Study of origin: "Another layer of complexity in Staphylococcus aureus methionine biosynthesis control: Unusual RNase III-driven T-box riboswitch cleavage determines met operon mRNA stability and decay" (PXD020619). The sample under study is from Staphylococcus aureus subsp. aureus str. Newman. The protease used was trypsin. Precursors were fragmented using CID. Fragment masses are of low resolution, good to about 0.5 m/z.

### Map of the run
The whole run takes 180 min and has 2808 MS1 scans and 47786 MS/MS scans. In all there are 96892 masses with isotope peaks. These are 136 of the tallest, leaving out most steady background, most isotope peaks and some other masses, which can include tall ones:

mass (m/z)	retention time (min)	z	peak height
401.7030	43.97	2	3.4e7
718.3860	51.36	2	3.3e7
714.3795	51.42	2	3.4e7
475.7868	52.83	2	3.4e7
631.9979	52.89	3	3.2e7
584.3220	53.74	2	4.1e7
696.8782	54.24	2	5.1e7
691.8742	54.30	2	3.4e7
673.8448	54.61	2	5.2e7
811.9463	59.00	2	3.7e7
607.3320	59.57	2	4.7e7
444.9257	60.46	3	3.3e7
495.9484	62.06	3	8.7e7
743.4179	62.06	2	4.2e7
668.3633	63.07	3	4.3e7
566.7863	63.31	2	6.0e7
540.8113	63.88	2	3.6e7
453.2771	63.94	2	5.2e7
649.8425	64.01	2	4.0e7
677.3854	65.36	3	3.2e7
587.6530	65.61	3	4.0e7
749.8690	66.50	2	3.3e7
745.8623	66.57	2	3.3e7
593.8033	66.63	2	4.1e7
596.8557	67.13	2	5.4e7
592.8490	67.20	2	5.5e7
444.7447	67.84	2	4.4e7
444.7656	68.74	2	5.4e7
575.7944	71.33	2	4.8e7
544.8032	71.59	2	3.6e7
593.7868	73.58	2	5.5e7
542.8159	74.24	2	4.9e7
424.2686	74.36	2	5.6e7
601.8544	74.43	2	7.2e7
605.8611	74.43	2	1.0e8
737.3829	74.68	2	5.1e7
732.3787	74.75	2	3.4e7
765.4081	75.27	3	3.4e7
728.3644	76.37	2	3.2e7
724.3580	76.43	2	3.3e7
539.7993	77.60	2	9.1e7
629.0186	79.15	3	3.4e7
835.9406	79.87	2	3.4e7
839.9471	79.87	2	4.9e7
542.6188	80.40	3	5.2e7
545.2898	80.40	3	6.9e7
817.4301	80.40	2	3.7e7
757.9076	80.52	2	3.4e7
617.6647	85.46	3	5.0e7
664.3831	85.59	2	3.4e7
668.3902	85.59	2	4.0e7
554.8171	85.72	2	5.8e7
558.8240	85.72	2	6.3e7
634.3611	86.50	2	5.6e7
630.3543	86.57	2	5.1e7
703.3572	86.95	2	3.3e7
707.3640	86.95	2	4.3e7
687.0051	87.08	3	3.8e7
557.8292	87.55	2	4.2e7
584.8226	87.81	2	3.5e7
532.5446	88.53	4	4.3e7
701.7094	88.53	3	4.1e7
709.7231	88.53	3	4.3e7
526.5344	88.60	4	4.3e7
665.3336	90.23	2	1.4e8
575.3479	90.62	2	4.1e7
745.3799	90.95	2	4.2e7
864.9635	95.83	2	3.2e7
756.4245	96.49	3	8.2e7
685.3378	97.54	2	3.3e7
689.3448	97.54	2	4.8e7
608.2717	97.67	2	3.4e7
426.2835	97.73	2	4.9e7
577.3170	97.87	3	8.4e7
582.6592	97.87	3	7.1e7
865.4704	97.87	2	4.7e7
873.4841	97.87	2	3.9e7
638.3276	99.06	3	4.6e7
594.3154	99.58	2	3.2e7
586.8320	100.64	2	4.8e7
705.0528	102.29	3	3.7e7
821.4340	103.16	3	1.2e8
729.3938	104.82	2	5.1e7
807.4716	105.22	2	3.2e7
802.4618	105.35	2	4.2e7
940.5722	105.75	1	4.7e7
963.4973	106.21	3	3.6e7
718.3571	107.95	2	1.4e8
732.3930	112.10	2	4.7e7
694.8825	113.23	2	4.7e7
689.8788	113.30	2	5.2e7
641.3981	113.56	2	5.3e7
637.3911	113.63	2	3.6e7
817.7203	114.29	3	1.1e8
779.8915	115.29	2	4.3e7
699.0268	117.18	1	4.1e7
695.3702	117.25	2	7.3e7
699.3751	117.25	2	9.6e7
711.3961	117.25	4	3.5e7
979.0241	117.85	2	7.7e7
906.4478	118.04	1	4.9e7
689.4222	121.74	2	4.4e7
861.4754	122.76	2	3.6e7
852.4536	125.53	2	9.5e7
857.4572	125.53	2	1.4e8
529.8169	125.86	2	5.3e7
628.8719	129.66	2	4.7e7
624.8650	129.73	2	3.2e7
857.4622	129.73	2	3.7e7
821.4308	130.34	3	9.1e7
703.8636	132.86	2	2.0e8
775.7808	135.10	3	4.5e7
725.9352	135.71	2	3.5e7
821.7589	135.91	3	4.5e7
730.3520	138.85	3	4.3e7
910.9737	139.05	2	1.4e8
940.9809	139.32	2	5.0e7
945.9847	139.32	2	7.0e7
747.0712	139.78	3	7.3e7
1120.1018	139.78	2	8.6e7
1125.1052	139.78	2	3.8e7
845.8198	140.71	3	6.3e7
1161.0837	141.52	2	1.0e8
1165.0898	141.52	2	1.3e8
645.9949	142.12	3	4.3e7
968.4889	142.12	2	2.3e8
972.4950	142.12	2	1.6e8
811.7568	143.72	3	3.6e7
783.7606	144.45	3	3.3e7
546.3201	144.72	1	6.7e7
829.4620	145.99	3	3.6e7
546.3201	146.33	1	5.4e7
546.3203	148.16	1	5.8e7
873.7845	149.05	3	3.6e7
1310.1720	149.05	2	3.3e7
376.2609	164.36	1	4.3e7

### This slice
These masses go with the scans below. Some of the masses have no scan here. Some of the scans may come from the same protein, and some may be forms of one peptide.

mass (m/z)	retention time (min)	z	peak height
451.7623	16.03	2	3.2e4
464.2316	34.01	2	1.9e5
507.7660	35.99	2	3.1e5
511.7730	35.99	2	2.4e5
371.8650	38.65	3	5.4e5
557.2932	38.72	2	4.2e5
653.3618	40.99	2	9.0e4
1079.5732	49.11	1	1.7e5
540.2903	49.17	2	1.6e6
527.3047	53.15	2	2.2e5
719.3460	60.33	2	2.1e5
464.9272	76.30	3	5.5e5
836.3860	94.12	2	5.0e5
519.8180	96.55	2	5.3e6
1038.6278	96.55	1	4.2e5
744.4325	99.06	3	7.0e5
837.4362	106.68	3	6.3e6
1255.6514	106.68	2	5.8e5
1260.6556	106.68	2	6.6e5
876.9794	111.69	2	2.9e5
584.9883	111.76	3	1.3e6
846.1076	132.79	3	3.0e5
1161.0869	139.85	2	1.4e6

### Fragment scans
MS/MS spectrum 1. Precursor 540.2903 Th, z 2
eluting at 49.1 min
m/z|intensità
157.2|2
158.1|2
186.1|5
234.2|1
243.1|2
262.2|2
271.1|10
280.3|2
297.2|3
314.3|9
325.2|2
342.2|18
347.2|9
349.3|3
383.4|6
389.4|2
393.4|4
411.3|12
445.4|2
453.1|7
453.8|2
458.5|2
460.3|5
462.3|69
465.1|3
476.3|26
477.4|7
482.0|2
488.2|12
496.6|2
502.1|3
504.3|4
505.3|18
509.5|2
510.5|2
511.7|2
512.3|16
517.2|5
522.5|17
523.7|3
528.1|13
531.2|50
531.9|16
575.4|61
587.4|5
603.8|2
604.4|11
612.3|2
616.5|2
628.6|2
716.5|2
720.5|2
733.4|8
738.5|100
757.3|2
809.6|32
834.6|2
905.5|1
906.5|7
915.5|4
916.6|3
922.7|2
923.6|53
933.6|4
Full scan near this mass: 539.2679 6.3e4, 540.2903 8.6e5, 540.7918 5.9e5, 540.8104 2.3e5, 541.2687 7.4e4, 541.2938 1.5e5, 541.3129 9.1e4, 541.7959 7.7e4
Annotation:
y3 347.2
y4 476.3
y5 575.4
y6 738.5
y7 809.6
y8 923.6
y8 2+ 462.3
b2 157.2
b3 271.1
b4 342.2
b5 505.3
b6 604.4
b7 733.4
b9 933.6
y8-NH3 906.5
b4-NH3 325.2
b6-NH3 587.4
b9-H2O 915.5
a3 243.1
a4 314.3
precursor-H2O 2+ 531.2
Sequences that fit:
- GVNAYVETVK (99%)

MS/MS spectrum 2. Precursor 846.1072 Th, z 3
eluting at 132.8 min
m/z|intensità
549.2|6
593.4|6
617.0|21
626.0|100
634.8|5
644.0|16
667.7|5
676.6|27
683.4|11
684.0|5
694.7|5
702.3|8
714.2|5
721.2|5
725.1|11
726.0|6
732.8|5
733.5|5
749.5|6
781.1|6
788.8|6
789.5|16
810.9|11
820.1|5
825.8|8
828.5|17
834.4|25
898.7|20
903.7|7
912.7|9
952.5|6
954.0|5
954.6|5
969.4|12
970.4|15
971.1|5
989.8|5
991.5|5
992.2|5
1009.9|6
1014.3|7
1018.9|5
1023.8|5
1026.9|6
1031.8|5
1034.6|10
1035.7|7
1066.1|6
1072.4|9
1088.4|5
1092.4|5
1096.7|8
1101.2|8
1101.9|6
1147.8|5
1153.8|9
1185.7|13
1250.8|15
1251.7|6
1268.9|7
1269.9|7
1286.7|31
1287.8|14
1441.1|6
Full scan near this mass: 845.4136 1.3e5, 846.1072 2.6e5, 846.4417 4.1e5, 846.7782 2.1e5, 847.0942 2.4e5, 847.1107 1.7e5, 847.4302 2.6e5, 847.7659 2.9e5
Annotation:
y6 702.3
y8 898.7
y10 1096.7
y11 1153.8
y12 1250.8
y12 2+ 626.0
y13 2+ 676.6
y15 2+ 789.5
b5 749.5
b8 1072.4
b9 1185.7
b10 1286.7
b10 2+ 644.0
b12 2+ 721.2
b14 2+ 820.1
y12-H2O 2+ 617.0
b6-H2O 828.5
b10-H2O 1268.9
y12 M+1 1251.7
b10-H2O M+1 1269.9
b10 M+1 1287.8
Sequences that fit:
- (+26)-MYYHQPLLLTPGPTPVPDAIMR (70%)
- something else (30%)

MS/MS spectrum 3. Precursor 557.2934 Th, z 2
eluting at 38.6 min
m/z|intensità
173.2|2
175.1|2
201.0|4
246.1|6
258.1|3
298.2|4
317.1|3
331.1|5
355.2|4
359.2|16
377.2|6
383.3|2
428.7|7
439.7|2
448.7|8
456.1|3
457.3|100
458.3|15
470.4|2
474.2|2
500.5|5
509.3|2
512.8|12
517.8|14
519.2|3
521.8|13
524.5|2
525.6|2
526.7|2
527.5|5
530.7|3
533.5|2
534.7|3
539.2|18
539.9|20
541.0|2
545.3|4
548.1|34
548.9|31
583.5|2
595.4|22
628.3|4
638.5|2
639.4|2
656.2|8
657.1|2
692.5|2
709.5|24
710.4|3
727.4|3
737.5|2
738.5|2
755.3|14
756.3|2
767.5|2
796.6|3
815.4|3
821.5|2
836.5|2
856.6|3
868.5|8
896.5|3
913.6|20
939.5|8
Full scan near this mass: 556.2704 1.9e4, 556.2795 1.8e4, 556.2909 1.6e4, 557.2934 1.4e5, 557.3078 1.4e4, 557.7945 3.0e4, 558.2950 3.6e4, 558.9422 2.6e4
Annotation:
y1 175.1
y2 246.1
y3 359.2
y4 458.3
y5 595.4
y5 2+ 298.2
y6 709.5
y6 2+ 355.2
y7 856.6
y8 913.6
y8 2+ 457.3
y9 2+ 521.8
b2 201.0
b3 258.1
b5 519.2
b6 656.2
b7 755.3
b8 868.5
b9 939.5
y8-NH3 896.5
y9-H2O 2+ 512.8
a2 173.2
a4 377.2
a6 628.3
a7 727.4
precursor-H2O 2+ 548.1
b6 M+1 657.1
y6 M+1 710.4
b7 M+1 756.3
Sequences that fit:
- AEGFNHVIAR (99%)

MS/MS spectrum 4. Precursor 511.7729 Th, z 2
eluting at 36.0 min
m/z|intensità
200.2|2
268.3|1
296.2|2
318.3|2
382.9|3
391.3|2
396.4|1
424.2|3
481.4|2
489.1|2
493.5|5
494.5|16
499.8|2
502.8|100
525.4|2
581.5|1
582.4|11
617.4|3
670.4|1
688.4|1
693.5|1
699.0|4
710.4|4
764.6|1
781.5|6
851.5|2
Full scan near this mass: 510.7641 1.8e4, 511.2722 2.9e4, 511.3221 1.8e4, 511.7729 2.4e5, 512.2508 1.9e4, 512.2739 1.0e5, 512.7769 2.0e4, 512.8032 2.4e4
Annotation:
y2 318.3
y4 582.4
y5 710.4
y6 781.5
y6 2+ 391.3
b3-NH3 296.2
b4-NH3 424.2
precursor-H2O 2+ 502.8
Sequences that fit:
- QIAQTYYK(+8) (99%)

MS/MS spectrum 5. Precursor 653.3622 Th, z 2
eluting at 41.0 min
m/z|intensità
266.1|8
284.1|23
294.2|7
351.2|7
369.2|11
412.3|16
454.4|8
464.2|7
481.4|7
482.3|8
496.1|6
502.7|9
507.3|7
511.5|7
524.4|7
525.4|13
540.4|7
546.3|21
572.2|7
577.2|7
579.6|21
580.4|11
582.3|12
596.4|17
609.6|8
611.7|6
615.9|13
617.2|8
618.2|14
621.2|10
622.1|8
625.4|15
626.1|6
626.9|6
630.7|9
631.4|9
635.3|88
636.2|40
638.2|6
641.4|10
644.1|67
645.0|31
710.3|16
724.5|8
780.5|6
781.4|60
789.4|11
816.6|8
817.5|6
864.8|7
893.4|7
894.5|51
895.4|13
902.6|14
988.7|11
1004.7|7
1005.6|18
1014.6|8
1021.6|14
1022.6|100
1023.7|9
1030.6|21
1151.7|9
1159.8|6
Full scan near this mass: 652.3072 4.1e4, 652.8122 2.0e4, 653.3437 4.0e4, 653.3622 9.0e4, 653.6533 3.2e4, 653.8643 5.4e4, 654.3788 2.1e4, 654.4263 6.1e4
Compared with scan 4, the neutral mass is about 283.18 Da heavier. Shared peaks include that scan's y4, y5 and y6.
Annotation:
y3 481.4
y4 582.3
y5 710.3
y6 781.4
y7 894.5
y8 1022.6
b2 284.1
b3 412.3
b4 525.4
b5 596.4
b6 724.5
b8 988.7
b9 1151.7
y3-NH3 464.2
y8-H2O 1004.7
y8-NH3 1005.6
b2-H2O 266.1
b4-H2O 507.3
precursor-H2O 2+ 644.1
y7 M+1 895.4
y8 M+1 1023.7
Sequences that fit:
- FK(+8)QIAQTYYK(+8) (99%)

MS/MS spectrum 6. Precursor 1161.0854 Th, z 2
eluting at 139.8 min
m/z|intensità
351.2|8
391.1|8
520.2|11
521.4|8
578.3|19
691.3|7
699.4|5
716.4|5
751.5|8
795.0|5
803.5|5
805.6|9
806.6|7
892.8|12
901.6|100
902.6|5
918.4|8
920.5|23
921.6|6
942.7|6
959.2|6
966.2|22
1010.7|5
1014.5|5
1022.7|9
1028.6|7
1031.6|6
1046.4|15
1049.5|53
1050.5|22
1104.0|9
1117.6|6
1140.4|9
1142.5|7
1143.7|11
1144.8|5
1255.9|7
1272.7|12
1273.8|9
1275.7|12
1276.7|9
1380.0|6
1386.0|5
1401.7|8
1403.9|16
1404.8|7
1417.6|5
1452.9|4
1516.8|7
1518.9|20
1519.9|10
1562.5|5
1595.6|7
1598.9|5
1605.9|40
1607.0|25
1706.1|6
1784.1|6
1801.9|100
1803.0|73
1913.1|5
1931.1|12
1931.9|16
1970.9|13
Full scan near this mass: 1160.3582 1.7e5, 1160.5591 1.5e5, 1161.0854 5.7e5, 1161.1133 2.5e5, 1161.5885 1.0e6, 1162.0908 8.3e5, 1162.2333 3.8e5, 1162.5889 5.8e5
Annotation:
y3 351.2
y5 521.4
y6 578.3
y7 691.3
y8 805.6
y9 920.5
y10 1049.5
y12 1275.7
y13 1403.9
y14 1518.9
y15 1605.9
y17 1801.9
y17 2+ 901.6
y18 1931.1
y18 2+ 966.2
y19 2+ 1022.7
y20 2+ 1104.0
b3 391.1
b4 520.2
b6 716.4
b8 918.4
b9 1046.4
b11 1272.7
b12 1401.7
b13 1516.8
b18 1970.9
y10-H2O 1031.6
y17-H2O 1784.1
y18-H2O 1913.1
b6-NH3 699.4
b9-H2O 1028.6
b10-NH3 1142.5
y9 M+1 921.6
y10 M+1 1050.5
b11 M+1 1273.8
y12 M+1 1276.7
y13 M+1 1404.8
y14 M+1 1519.9
y15 M+1 1607.0
y17 M+1 1803.0
y18 M+1 1931.9
Sequences that fit:
- NYIEPVSDQIIEDNLGGIFGK (99%)

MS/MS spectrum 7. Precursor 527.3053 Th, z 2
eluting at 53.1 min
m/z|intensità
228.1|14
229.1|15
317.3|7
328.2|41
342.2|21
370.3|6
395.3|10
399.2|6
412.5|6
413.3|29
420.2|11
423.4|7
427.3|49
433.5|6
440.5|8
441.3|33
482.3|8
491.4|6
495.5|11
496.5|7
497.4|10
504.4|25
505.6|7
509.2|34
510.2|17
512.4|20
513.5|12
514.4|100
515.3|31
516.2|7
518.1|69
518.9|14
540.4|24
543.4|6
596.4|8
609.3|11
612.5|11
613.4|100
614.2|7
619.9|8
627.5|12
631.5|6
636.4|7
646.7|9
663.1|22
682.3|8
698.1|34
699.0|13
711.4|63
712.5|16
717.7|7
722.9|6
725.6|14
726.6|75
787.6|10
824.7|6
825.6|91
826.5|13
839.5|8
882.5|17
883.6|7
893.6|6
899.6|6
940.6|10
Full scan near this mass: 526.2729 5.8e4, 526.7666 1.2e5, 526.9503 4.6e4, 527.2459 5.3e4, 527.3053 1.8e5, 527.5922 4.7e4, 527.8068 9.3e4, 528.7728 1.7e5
Annotation:
y3 370.3
y4 427.3
y5 514.4
y6 613.4
y7 726.6
y8 825.6
y9 940.6
b2 229.1
b3 328.2
b4 441.3
b5 540.4
b6 627.5
b9 899.6
b4-H2O 423.4
b9-NH3 882.5
a5 512.4
y8 2+ or a4 413.3
precursor-H2O 2+ 518.1
y5 M+1 515.3
y6 M+1 614.2
y8 M+1 826.5
b9-NH3 M+1 883.6
Sequences that fit:
- IDVLVSGSQK(+8) (99%)

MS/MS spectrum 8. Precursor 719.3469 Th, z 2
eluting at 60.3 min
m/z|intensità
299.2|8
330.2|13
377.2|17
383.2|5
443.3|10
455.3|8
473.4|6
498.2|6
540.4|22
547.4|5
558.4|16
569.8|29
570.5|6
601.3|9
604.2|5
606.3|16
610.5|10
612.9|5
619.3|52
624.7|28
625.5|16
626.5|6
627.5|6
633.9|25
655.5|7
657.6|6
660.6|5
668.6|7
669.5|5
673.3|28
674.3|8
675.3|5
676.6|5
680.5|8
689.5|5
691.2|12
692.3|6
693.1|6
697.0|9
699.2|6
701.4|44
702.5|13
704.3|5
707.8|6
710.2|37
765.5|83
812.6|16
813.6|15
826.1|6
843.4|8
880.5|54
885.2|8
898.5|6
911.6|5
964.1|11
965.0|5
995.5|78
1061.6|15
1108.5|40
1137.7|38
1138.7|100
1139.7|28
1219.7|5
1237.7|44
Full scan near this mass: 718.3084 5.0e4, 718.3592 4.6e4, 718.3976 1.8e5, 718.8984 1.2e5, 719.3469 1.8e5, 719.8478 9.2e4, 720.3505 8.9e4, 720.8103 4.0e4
Annotation:
y3 377.2
y6 765.5
y6 2+ 383.2
y7 880.5
y8 995.5
y8 2+ 498.2
y9 1108.5
y10 1237.7
y10 2+ 619.3
b3 330.2
b4 443.3
b5 558.4
b6 673.3
b8 898.5
b9 1061.6
y10-H2O 1219.7
y10-H2O 2+ 610.5
b6-H2O 655.5
y4 or b5-H2O 540.4
precursor-H2O 2+ 710.2
b6 M+1 674.3
Sequences that fit:
- TVELDDPQYTTR (99%)

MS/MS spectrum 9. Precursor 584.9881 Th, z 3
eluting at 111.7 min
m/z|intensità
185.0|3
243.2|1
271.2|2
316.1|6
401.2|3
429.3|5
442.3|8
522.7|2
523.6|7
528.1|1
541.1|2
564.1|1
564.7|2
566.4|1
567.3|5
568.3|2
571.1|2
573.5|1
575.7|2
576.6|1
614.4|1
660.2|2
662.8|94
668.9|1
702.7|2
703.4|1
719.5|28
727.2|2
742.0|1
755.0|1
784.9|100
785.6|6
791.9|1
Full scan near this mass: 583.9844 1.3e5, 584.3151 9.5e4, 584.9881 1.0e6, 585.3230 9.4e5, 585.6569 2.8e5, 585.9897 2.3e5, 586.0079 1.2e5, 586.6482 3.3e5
Annotation:
y12 2+ 662.8
y12 3+ 442.3
y13 2+ 719.5
y14 3+ 523.6
b3 316.1
b4 429.3
a4 401.2
y14 2+ or b15 2+ 784.9
Sequences that fit:
- AIMLPPGLAFVAYSHR(+10) (90%)

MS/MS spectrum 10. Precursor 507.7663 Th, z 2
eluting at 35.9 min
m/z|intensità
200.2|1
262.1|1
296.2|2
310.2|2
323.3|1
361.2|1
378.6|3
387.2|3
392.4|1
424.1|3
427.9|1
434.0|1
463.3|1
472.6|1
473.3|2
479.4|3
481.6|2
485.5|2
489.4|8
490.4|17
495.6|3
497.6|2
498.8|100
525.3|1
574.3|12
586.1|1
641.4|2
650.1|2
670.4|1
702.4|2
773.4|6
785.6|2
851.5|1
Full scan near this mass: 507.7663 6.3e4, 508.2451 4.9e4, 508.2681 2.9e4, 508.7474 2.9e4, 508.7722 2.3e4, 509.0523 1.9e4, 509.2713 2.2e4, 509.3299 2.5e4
Compared with scan 4, the neutral mass is about 8.01 Da lighter. Moved by the same mass, divided by the ion's charge: scan 4's y4 to 574.3, y5 to 702.4, y6 to 773.4, y6 2+ to 387.2.
Annotation:
y3 473.3
y4 574.3
y5 702.4
y6 773.4
y6 2+ 387.2
precursor-H2O 2+ 498.8
Sequences that fit:
- QIAQTYYK (99%)

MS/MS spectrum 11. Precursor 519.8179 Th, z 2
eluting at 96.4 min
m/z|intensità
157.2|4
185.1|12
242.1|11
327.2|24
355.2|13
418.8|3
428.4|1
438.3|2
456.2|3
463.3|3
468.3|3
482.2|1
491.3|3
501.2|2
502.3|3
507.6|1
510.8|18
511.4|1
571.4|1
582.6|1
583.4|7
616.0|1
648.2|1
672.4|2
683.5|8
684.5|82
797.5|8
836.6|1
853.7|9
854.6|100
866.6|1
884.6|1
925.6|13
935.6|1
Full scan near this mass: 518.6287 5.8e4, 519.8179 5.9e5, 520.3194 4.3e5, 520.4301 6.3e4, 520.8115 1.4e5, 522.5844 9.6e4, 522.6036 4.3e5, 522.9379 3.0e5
Annotation:
y6 684.5
y8 2+ 456.2
b3 355.2
b4 468.3
a3 327.2
y2 or b2 242.1
y7 or b7 797.5
precursor-H2O 2+ 510.8
Sequences that fit:
- QLLISIESK(+8) (99%)

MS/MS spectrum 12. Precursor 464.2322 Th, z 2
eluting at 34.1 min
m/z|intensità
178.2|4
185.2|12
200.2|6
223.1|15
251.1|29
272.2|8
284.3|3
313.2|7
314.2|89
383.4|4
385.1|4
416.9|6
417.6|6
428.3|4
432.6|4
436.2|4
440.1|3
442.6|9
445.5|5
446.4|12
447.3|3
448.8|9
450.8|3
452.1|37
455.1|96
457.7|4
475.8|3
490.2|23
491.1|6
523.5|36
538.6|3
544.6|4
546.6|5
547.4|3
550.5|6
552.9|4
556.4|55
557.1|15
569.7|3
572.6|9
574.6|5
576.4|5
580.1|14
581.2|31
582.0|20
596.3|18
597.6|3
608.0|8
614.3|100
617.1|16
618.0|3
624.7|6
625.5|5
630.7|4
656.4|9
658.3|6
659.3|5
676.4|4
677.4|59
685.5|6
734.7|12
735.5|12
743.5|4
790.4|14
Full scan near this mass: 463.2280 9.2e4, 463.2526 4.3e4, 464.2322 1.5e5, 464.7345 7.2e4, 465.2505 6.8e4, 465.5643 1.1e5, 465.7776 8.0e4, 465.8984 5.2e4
Annotation:
y1 185.2
y2 314.2
y4 576.4
y5 677.4
y6 790.4
b2 251.1
b5 614.3
b6 743.5
b5-H2O 596.3
a2 223.1
precursor-H2O 2+ 455.1
Sequences that fit:
- HLTFDER(+10) (98%)

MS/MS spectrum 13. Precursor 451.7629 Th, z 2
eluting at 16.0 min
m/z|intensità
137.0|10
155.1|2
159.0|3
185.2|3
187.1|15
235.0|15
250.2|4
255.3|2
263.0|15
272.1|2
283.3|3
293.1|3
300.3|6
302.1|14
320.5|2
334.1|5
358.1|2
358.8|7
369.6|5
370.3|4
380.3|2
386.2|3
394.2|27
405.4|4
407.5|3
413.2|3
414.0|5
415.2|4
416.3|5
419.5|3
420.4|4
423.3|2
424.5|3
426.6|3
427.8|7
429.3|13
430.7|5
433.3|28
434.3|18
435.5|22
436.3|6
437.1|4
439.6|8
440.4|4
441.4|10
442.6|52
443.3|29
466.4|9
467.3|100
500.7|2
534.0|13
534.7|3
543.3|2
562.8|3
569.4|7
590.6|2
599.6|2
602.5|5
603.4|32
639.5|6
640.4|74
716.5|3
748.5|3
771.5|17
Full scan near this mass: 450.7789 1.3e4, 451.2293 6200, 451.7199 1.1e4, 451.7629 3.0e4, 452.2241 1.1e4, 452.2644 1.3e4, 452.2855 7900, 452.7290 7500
Annotation:
y1 185.2
y3 370.3
y4 467.3
y5 603.4
y6 716.5
y7 2+ 394.2
b2 187.1
b3 300.3
a2 159.0
precursor-H2O 2+ 442.6
Sequences that fit:
- DAIK(+8)PGQR(+10) (99%)

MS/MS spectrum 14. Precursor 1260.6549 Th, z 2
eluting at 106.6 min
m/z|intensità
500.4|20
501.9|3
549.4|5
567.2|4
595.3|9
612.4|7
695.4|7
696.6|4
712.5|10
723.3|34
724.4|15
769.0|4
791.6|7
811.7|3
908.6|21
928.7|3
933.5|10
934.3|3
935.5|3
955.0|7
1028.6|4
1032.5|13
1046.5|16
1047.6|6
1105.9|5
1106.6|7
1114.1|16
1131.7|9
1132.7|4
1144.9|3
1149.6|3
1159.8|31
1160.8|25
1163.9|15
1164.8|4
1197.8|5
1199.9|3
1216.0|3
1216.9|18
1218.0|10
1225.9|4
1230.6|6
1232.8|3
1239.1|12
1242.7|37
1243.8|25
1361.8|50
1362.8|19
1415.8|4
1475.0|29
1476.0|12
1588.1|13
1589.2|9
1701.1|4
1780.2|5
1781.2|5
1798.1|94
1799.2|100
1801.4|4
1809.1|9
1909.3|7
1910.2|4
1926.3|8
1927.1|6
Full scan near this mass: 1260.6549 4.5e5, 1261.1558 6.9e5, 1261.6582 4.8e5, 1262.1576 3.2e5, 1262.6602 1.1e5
Annotation:
y4 500.4
y6 712.5
y7 811.7
y8 908.6
y10 1106.6
y11 1163.9
y13 1361.8
y14 1475.0
y15 1588.1
y16 1701.1
y17 1798.1
y18 1926.3
y19 2+ 1032.5
b4 595.3
b5 723.3
b7 933.5
b8 1046.5
b9 1159.8
b16 1809.1
y17-H2O 1780.2
y18-NH3 1909.3
b8-H2O 1028.6
b10-H2O 1242.7
a4 567.2
a9 1131.7
a10 1232.8
b5 M+1 724.4
b7 M+1 934.3
b8 M+1 1047.6
b9 M+1 1160.8
y11 M+1 1164.8
y13 M+1 1362.8
y14 M+1 1476.0
y15 M+1 1589.2
y17 M+1 1799.2
y18-NH3 M+1 1910.2
Sequences that fit:
- MYYHQPLLLTPGPTPVPDAIMR(+10) (99%)

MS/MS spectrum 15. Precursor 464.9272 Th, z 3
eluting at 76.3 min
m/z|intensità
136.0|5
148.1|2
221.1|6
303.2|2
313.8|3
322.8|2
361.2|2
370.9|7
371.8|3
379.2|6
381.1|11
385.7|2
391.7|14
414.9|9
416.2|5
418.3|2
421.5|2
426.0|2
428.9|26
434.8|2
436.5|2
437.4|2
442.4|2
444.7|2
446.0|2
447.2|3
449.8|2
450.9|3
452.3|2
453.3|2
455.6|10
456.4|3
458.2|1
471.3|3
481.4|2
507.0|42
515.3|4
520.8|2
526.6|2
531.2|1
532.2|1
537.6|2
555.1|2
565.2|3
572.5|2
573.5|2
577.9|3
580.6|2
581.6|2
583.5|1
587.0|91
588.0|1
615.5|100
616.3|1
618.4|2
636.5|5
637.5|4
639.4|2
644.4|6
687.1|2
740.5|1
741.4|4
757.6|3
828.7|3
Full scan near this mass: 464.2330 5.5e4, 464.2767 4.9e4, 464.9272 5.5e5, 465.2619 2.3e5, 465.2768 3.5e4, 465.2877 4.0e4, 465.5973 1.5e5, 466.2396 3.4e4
Annotation:
y4 515.3
y5 644.4
y6 757.6
y6 2+ 379.2
y7 2+ 414.9
y8 2+ 471.3
y9 2+ 507.0
y10 2+ 587.0
y10 3+ 391.7
y11 2+ 615.5
b2 221.1
b3 381.1
b5 565.2
Sequences that fit:
- YGC(cam)ALAIEVLKR (99%)

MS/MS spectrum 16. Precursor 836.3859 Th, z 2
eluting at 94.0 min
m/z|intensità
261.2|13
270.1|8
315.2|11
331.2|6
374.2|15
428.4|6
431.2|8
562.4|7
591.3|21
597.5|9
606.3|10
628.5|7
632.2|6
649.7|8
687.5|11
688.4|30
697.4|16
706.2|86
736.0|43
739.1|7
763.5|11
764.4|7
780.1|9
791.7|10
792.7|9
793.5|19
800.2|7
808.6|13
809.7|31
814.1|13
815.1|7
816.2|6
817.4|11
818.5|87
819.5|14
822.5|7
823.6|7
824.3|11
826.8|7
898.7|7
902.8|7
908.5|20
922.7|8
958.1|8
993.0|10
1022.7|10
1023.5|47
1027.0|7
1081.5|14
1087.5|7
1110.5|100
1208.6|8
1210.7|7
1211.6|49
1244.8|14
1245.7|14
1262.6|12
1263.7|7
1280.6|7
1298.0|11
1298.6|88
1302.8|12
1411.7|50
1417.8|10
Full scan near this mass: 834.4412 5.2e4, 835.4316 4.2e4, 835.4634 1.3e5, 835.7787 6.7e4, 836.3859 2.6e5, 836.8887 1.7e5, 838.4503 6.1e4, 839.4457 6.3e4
Annotation:
y2 315.2
y3 428.4
y4 591.3
y6 793.5
y7 908.5
y8 1023.5
y9 1110.5
y10 1211.6
y10 2+ 606.3
y11 1298.6
y12 1411.7
b2 261.2
b5 562.4
b10 1081.5
y5-H2O 688.4
y10-H2O 2+ 597.5
y11-H2O 1280.6
y12-H2O 2+ 697.4
y12 2+ or y5 706.2
Sequences that fit:
- FILSTSDDSDYIC(cam)K(+8) (99%)

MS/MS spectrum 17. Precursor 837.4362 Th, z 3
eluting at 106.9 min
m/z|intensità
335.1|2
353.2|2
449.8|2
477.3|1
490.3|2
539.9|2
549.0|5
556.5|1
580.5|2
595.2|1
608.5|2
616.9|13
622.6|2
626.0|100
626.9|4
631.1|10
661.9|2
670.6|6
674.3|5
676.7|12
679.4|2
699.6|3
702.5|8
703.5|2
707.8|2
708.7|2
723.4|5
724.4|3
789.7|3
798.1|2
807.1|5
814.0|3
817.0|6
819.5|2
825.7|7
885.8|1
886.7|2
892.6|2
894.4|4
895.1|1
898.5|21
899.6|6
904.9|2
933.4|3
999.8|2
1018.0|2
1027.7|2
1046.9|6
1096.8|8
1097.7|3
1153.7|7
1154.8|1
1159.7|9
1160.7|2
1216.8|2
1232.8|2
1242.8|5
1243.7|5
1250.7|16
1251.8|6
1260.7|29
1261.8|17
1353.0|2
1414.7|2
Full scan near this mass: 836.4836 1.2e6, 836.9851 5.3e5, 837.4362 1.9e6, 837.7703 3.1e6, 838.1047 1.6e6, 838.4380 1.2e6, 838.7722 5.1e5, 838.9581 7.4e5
Against scan 14, this peptide measures about 10.01 Da lighter. Recurring here: scan 14's b5, b7 and b9. Shifted by that mass: scan 14's y4 to 490.3, y6 to 702.5, y8 to 898.5, y10 to 1096.8, y11 to 1153.7.
Annotation:
y4 490.3
y6 702.5
y8 898.5
y8 2+ 449.8
y10 1096.8
y10 2+ 549.0
y11 1153.7
y12 1250.7
y12 2+ 626.0
y13 2+ 676.7
y15 2+ 789.7
b5 723.4
b7 933.4
b9 1159.7
b9 2+ 580.5
b10 1260.7
b10 2+ 631.1
b12 1414.7
b14 2+ 807.1
b19 2+ 1046.9
y12-H2O 2+ 616.9
b10-H2O 1242.8
b14-H2O 2+ 798.1
y6 M+1 703.5
b5 M+1 724.4
y8 M+1 899.6
y10 M+1 1097.7
y11 M+1 1154.8
b9 M+1 1160.7
y12 M+1 1251.8
b10 M+1 1261.8
Sequences that fit:
- MYYHQPLLLTPGPTPVPDAIMR (99%)

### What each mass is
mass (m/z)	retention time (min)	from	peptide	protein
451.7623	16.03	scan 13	DAIK(+8)PGQR(+10)	apt
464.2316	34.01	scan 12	HLTFDER(+10)	udk
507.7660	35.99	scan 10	QIAQTYYK	Aminotransferase, class V (A0A0H3K8Z8)
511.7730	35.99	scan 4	QIAQTYYK(+8)	Aminotransferase, class V (A0A0H3K8Z8)
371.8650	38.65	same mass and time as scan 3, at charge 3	AEGFNHVIAR	Aminotransferase, class V (A0A0H3K8Z8)
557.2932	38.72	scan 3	AEGFNHVIAR	Aminotransferase, class V (A0A0H3K8Z8)
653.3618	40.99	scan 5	FK(+8)QIAQTYYK(+8)	Aminotransferase, class V (A0A0H3K8Z8)
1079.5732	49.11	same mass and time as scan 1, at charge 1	GVNAYVETVK	Aminotransferase, class V (A0A0H3K8Z8)
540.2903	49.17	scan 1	GVNAYVETVK	Aminotransferase, class V (A0A0H3K8Z8)
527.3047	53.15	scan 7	IDVLVSGSQK(+8)	Aminotransferase, class V (A0A0H3K8Z8)
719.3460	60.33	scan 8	TVELDDPQYTTR	ribD
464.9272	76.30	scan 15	YGC(cam)ALAIEVLKR	Glutamyl-aminopeptidase (A0A0H3KEZ7)
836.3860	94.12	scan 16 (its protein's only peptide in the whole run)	FILSTSDDSDYIC(cam)K(+8)	Uncharacterized protein (A0A0H3KHK4) (rests on one peptide)
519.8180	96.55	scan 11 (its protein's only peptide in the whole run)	QLLISIESK(+8)	tagX (rests on one peptide)
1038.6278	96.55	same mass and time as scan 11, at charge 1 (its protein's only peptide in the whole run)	QLLISIESK(+8)	tagX (rests on one peptide)
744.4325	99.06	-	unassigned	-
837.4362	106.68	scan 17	MYYHQPLLLTPGPTPVPDAIMR	Aminotransferase, class V (A0A0H3K8Z8)
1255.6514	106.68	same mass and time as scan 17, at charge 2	MYYHQPLLLTPGPTPVPDAIMR	Aminotransferase, class V (A0A0H3K8Z8)
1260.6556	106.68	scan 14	MYYHQPLLLTPGPTPVPDAIMR(+10)	Aminotransferase, class V (A0A0H3K8Z8)
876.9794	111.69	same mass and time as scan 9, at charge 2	AIMLPPGLAFVAYSHR(+10)	Aminotransferase, class V (A0A0H3K8Z8)
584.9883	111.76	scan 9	AIMLPPGLAFVAYSHR(+10)	Aminotransferase, class V (A0A0H3K8Z8)
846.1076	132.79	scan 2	(+26)-MYYHQPLLLTPGPTPVPDAIMR (uncertain)	Aminotransferase, class V (A0A0H3K8Z8), if the peptide is right
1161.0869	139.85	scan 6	NYIEPVSDQIIEDNLGGIFGK	Glutamyl-aminopeptidase (A0A0H3KEZ7)

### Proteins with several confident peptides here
- Scans 1, 3, 4, 5, 7, 9, 10, 14 and 17: 7 peptides of Aminotransferase, class V (NWMN_1616, A0A0H3K8Z8). These scans cover residues 1-22, 94-103, 186-211 and 251-270 of its 386 residues. Scan 2 may belong here too.
- Scans 6 and 15: 2 peptides of Glutamyl-aminopeptidase (NWMN_2354, A0A0H3KEZ7). These scans cover residues 30-50 and 183-194 of its 358 residues.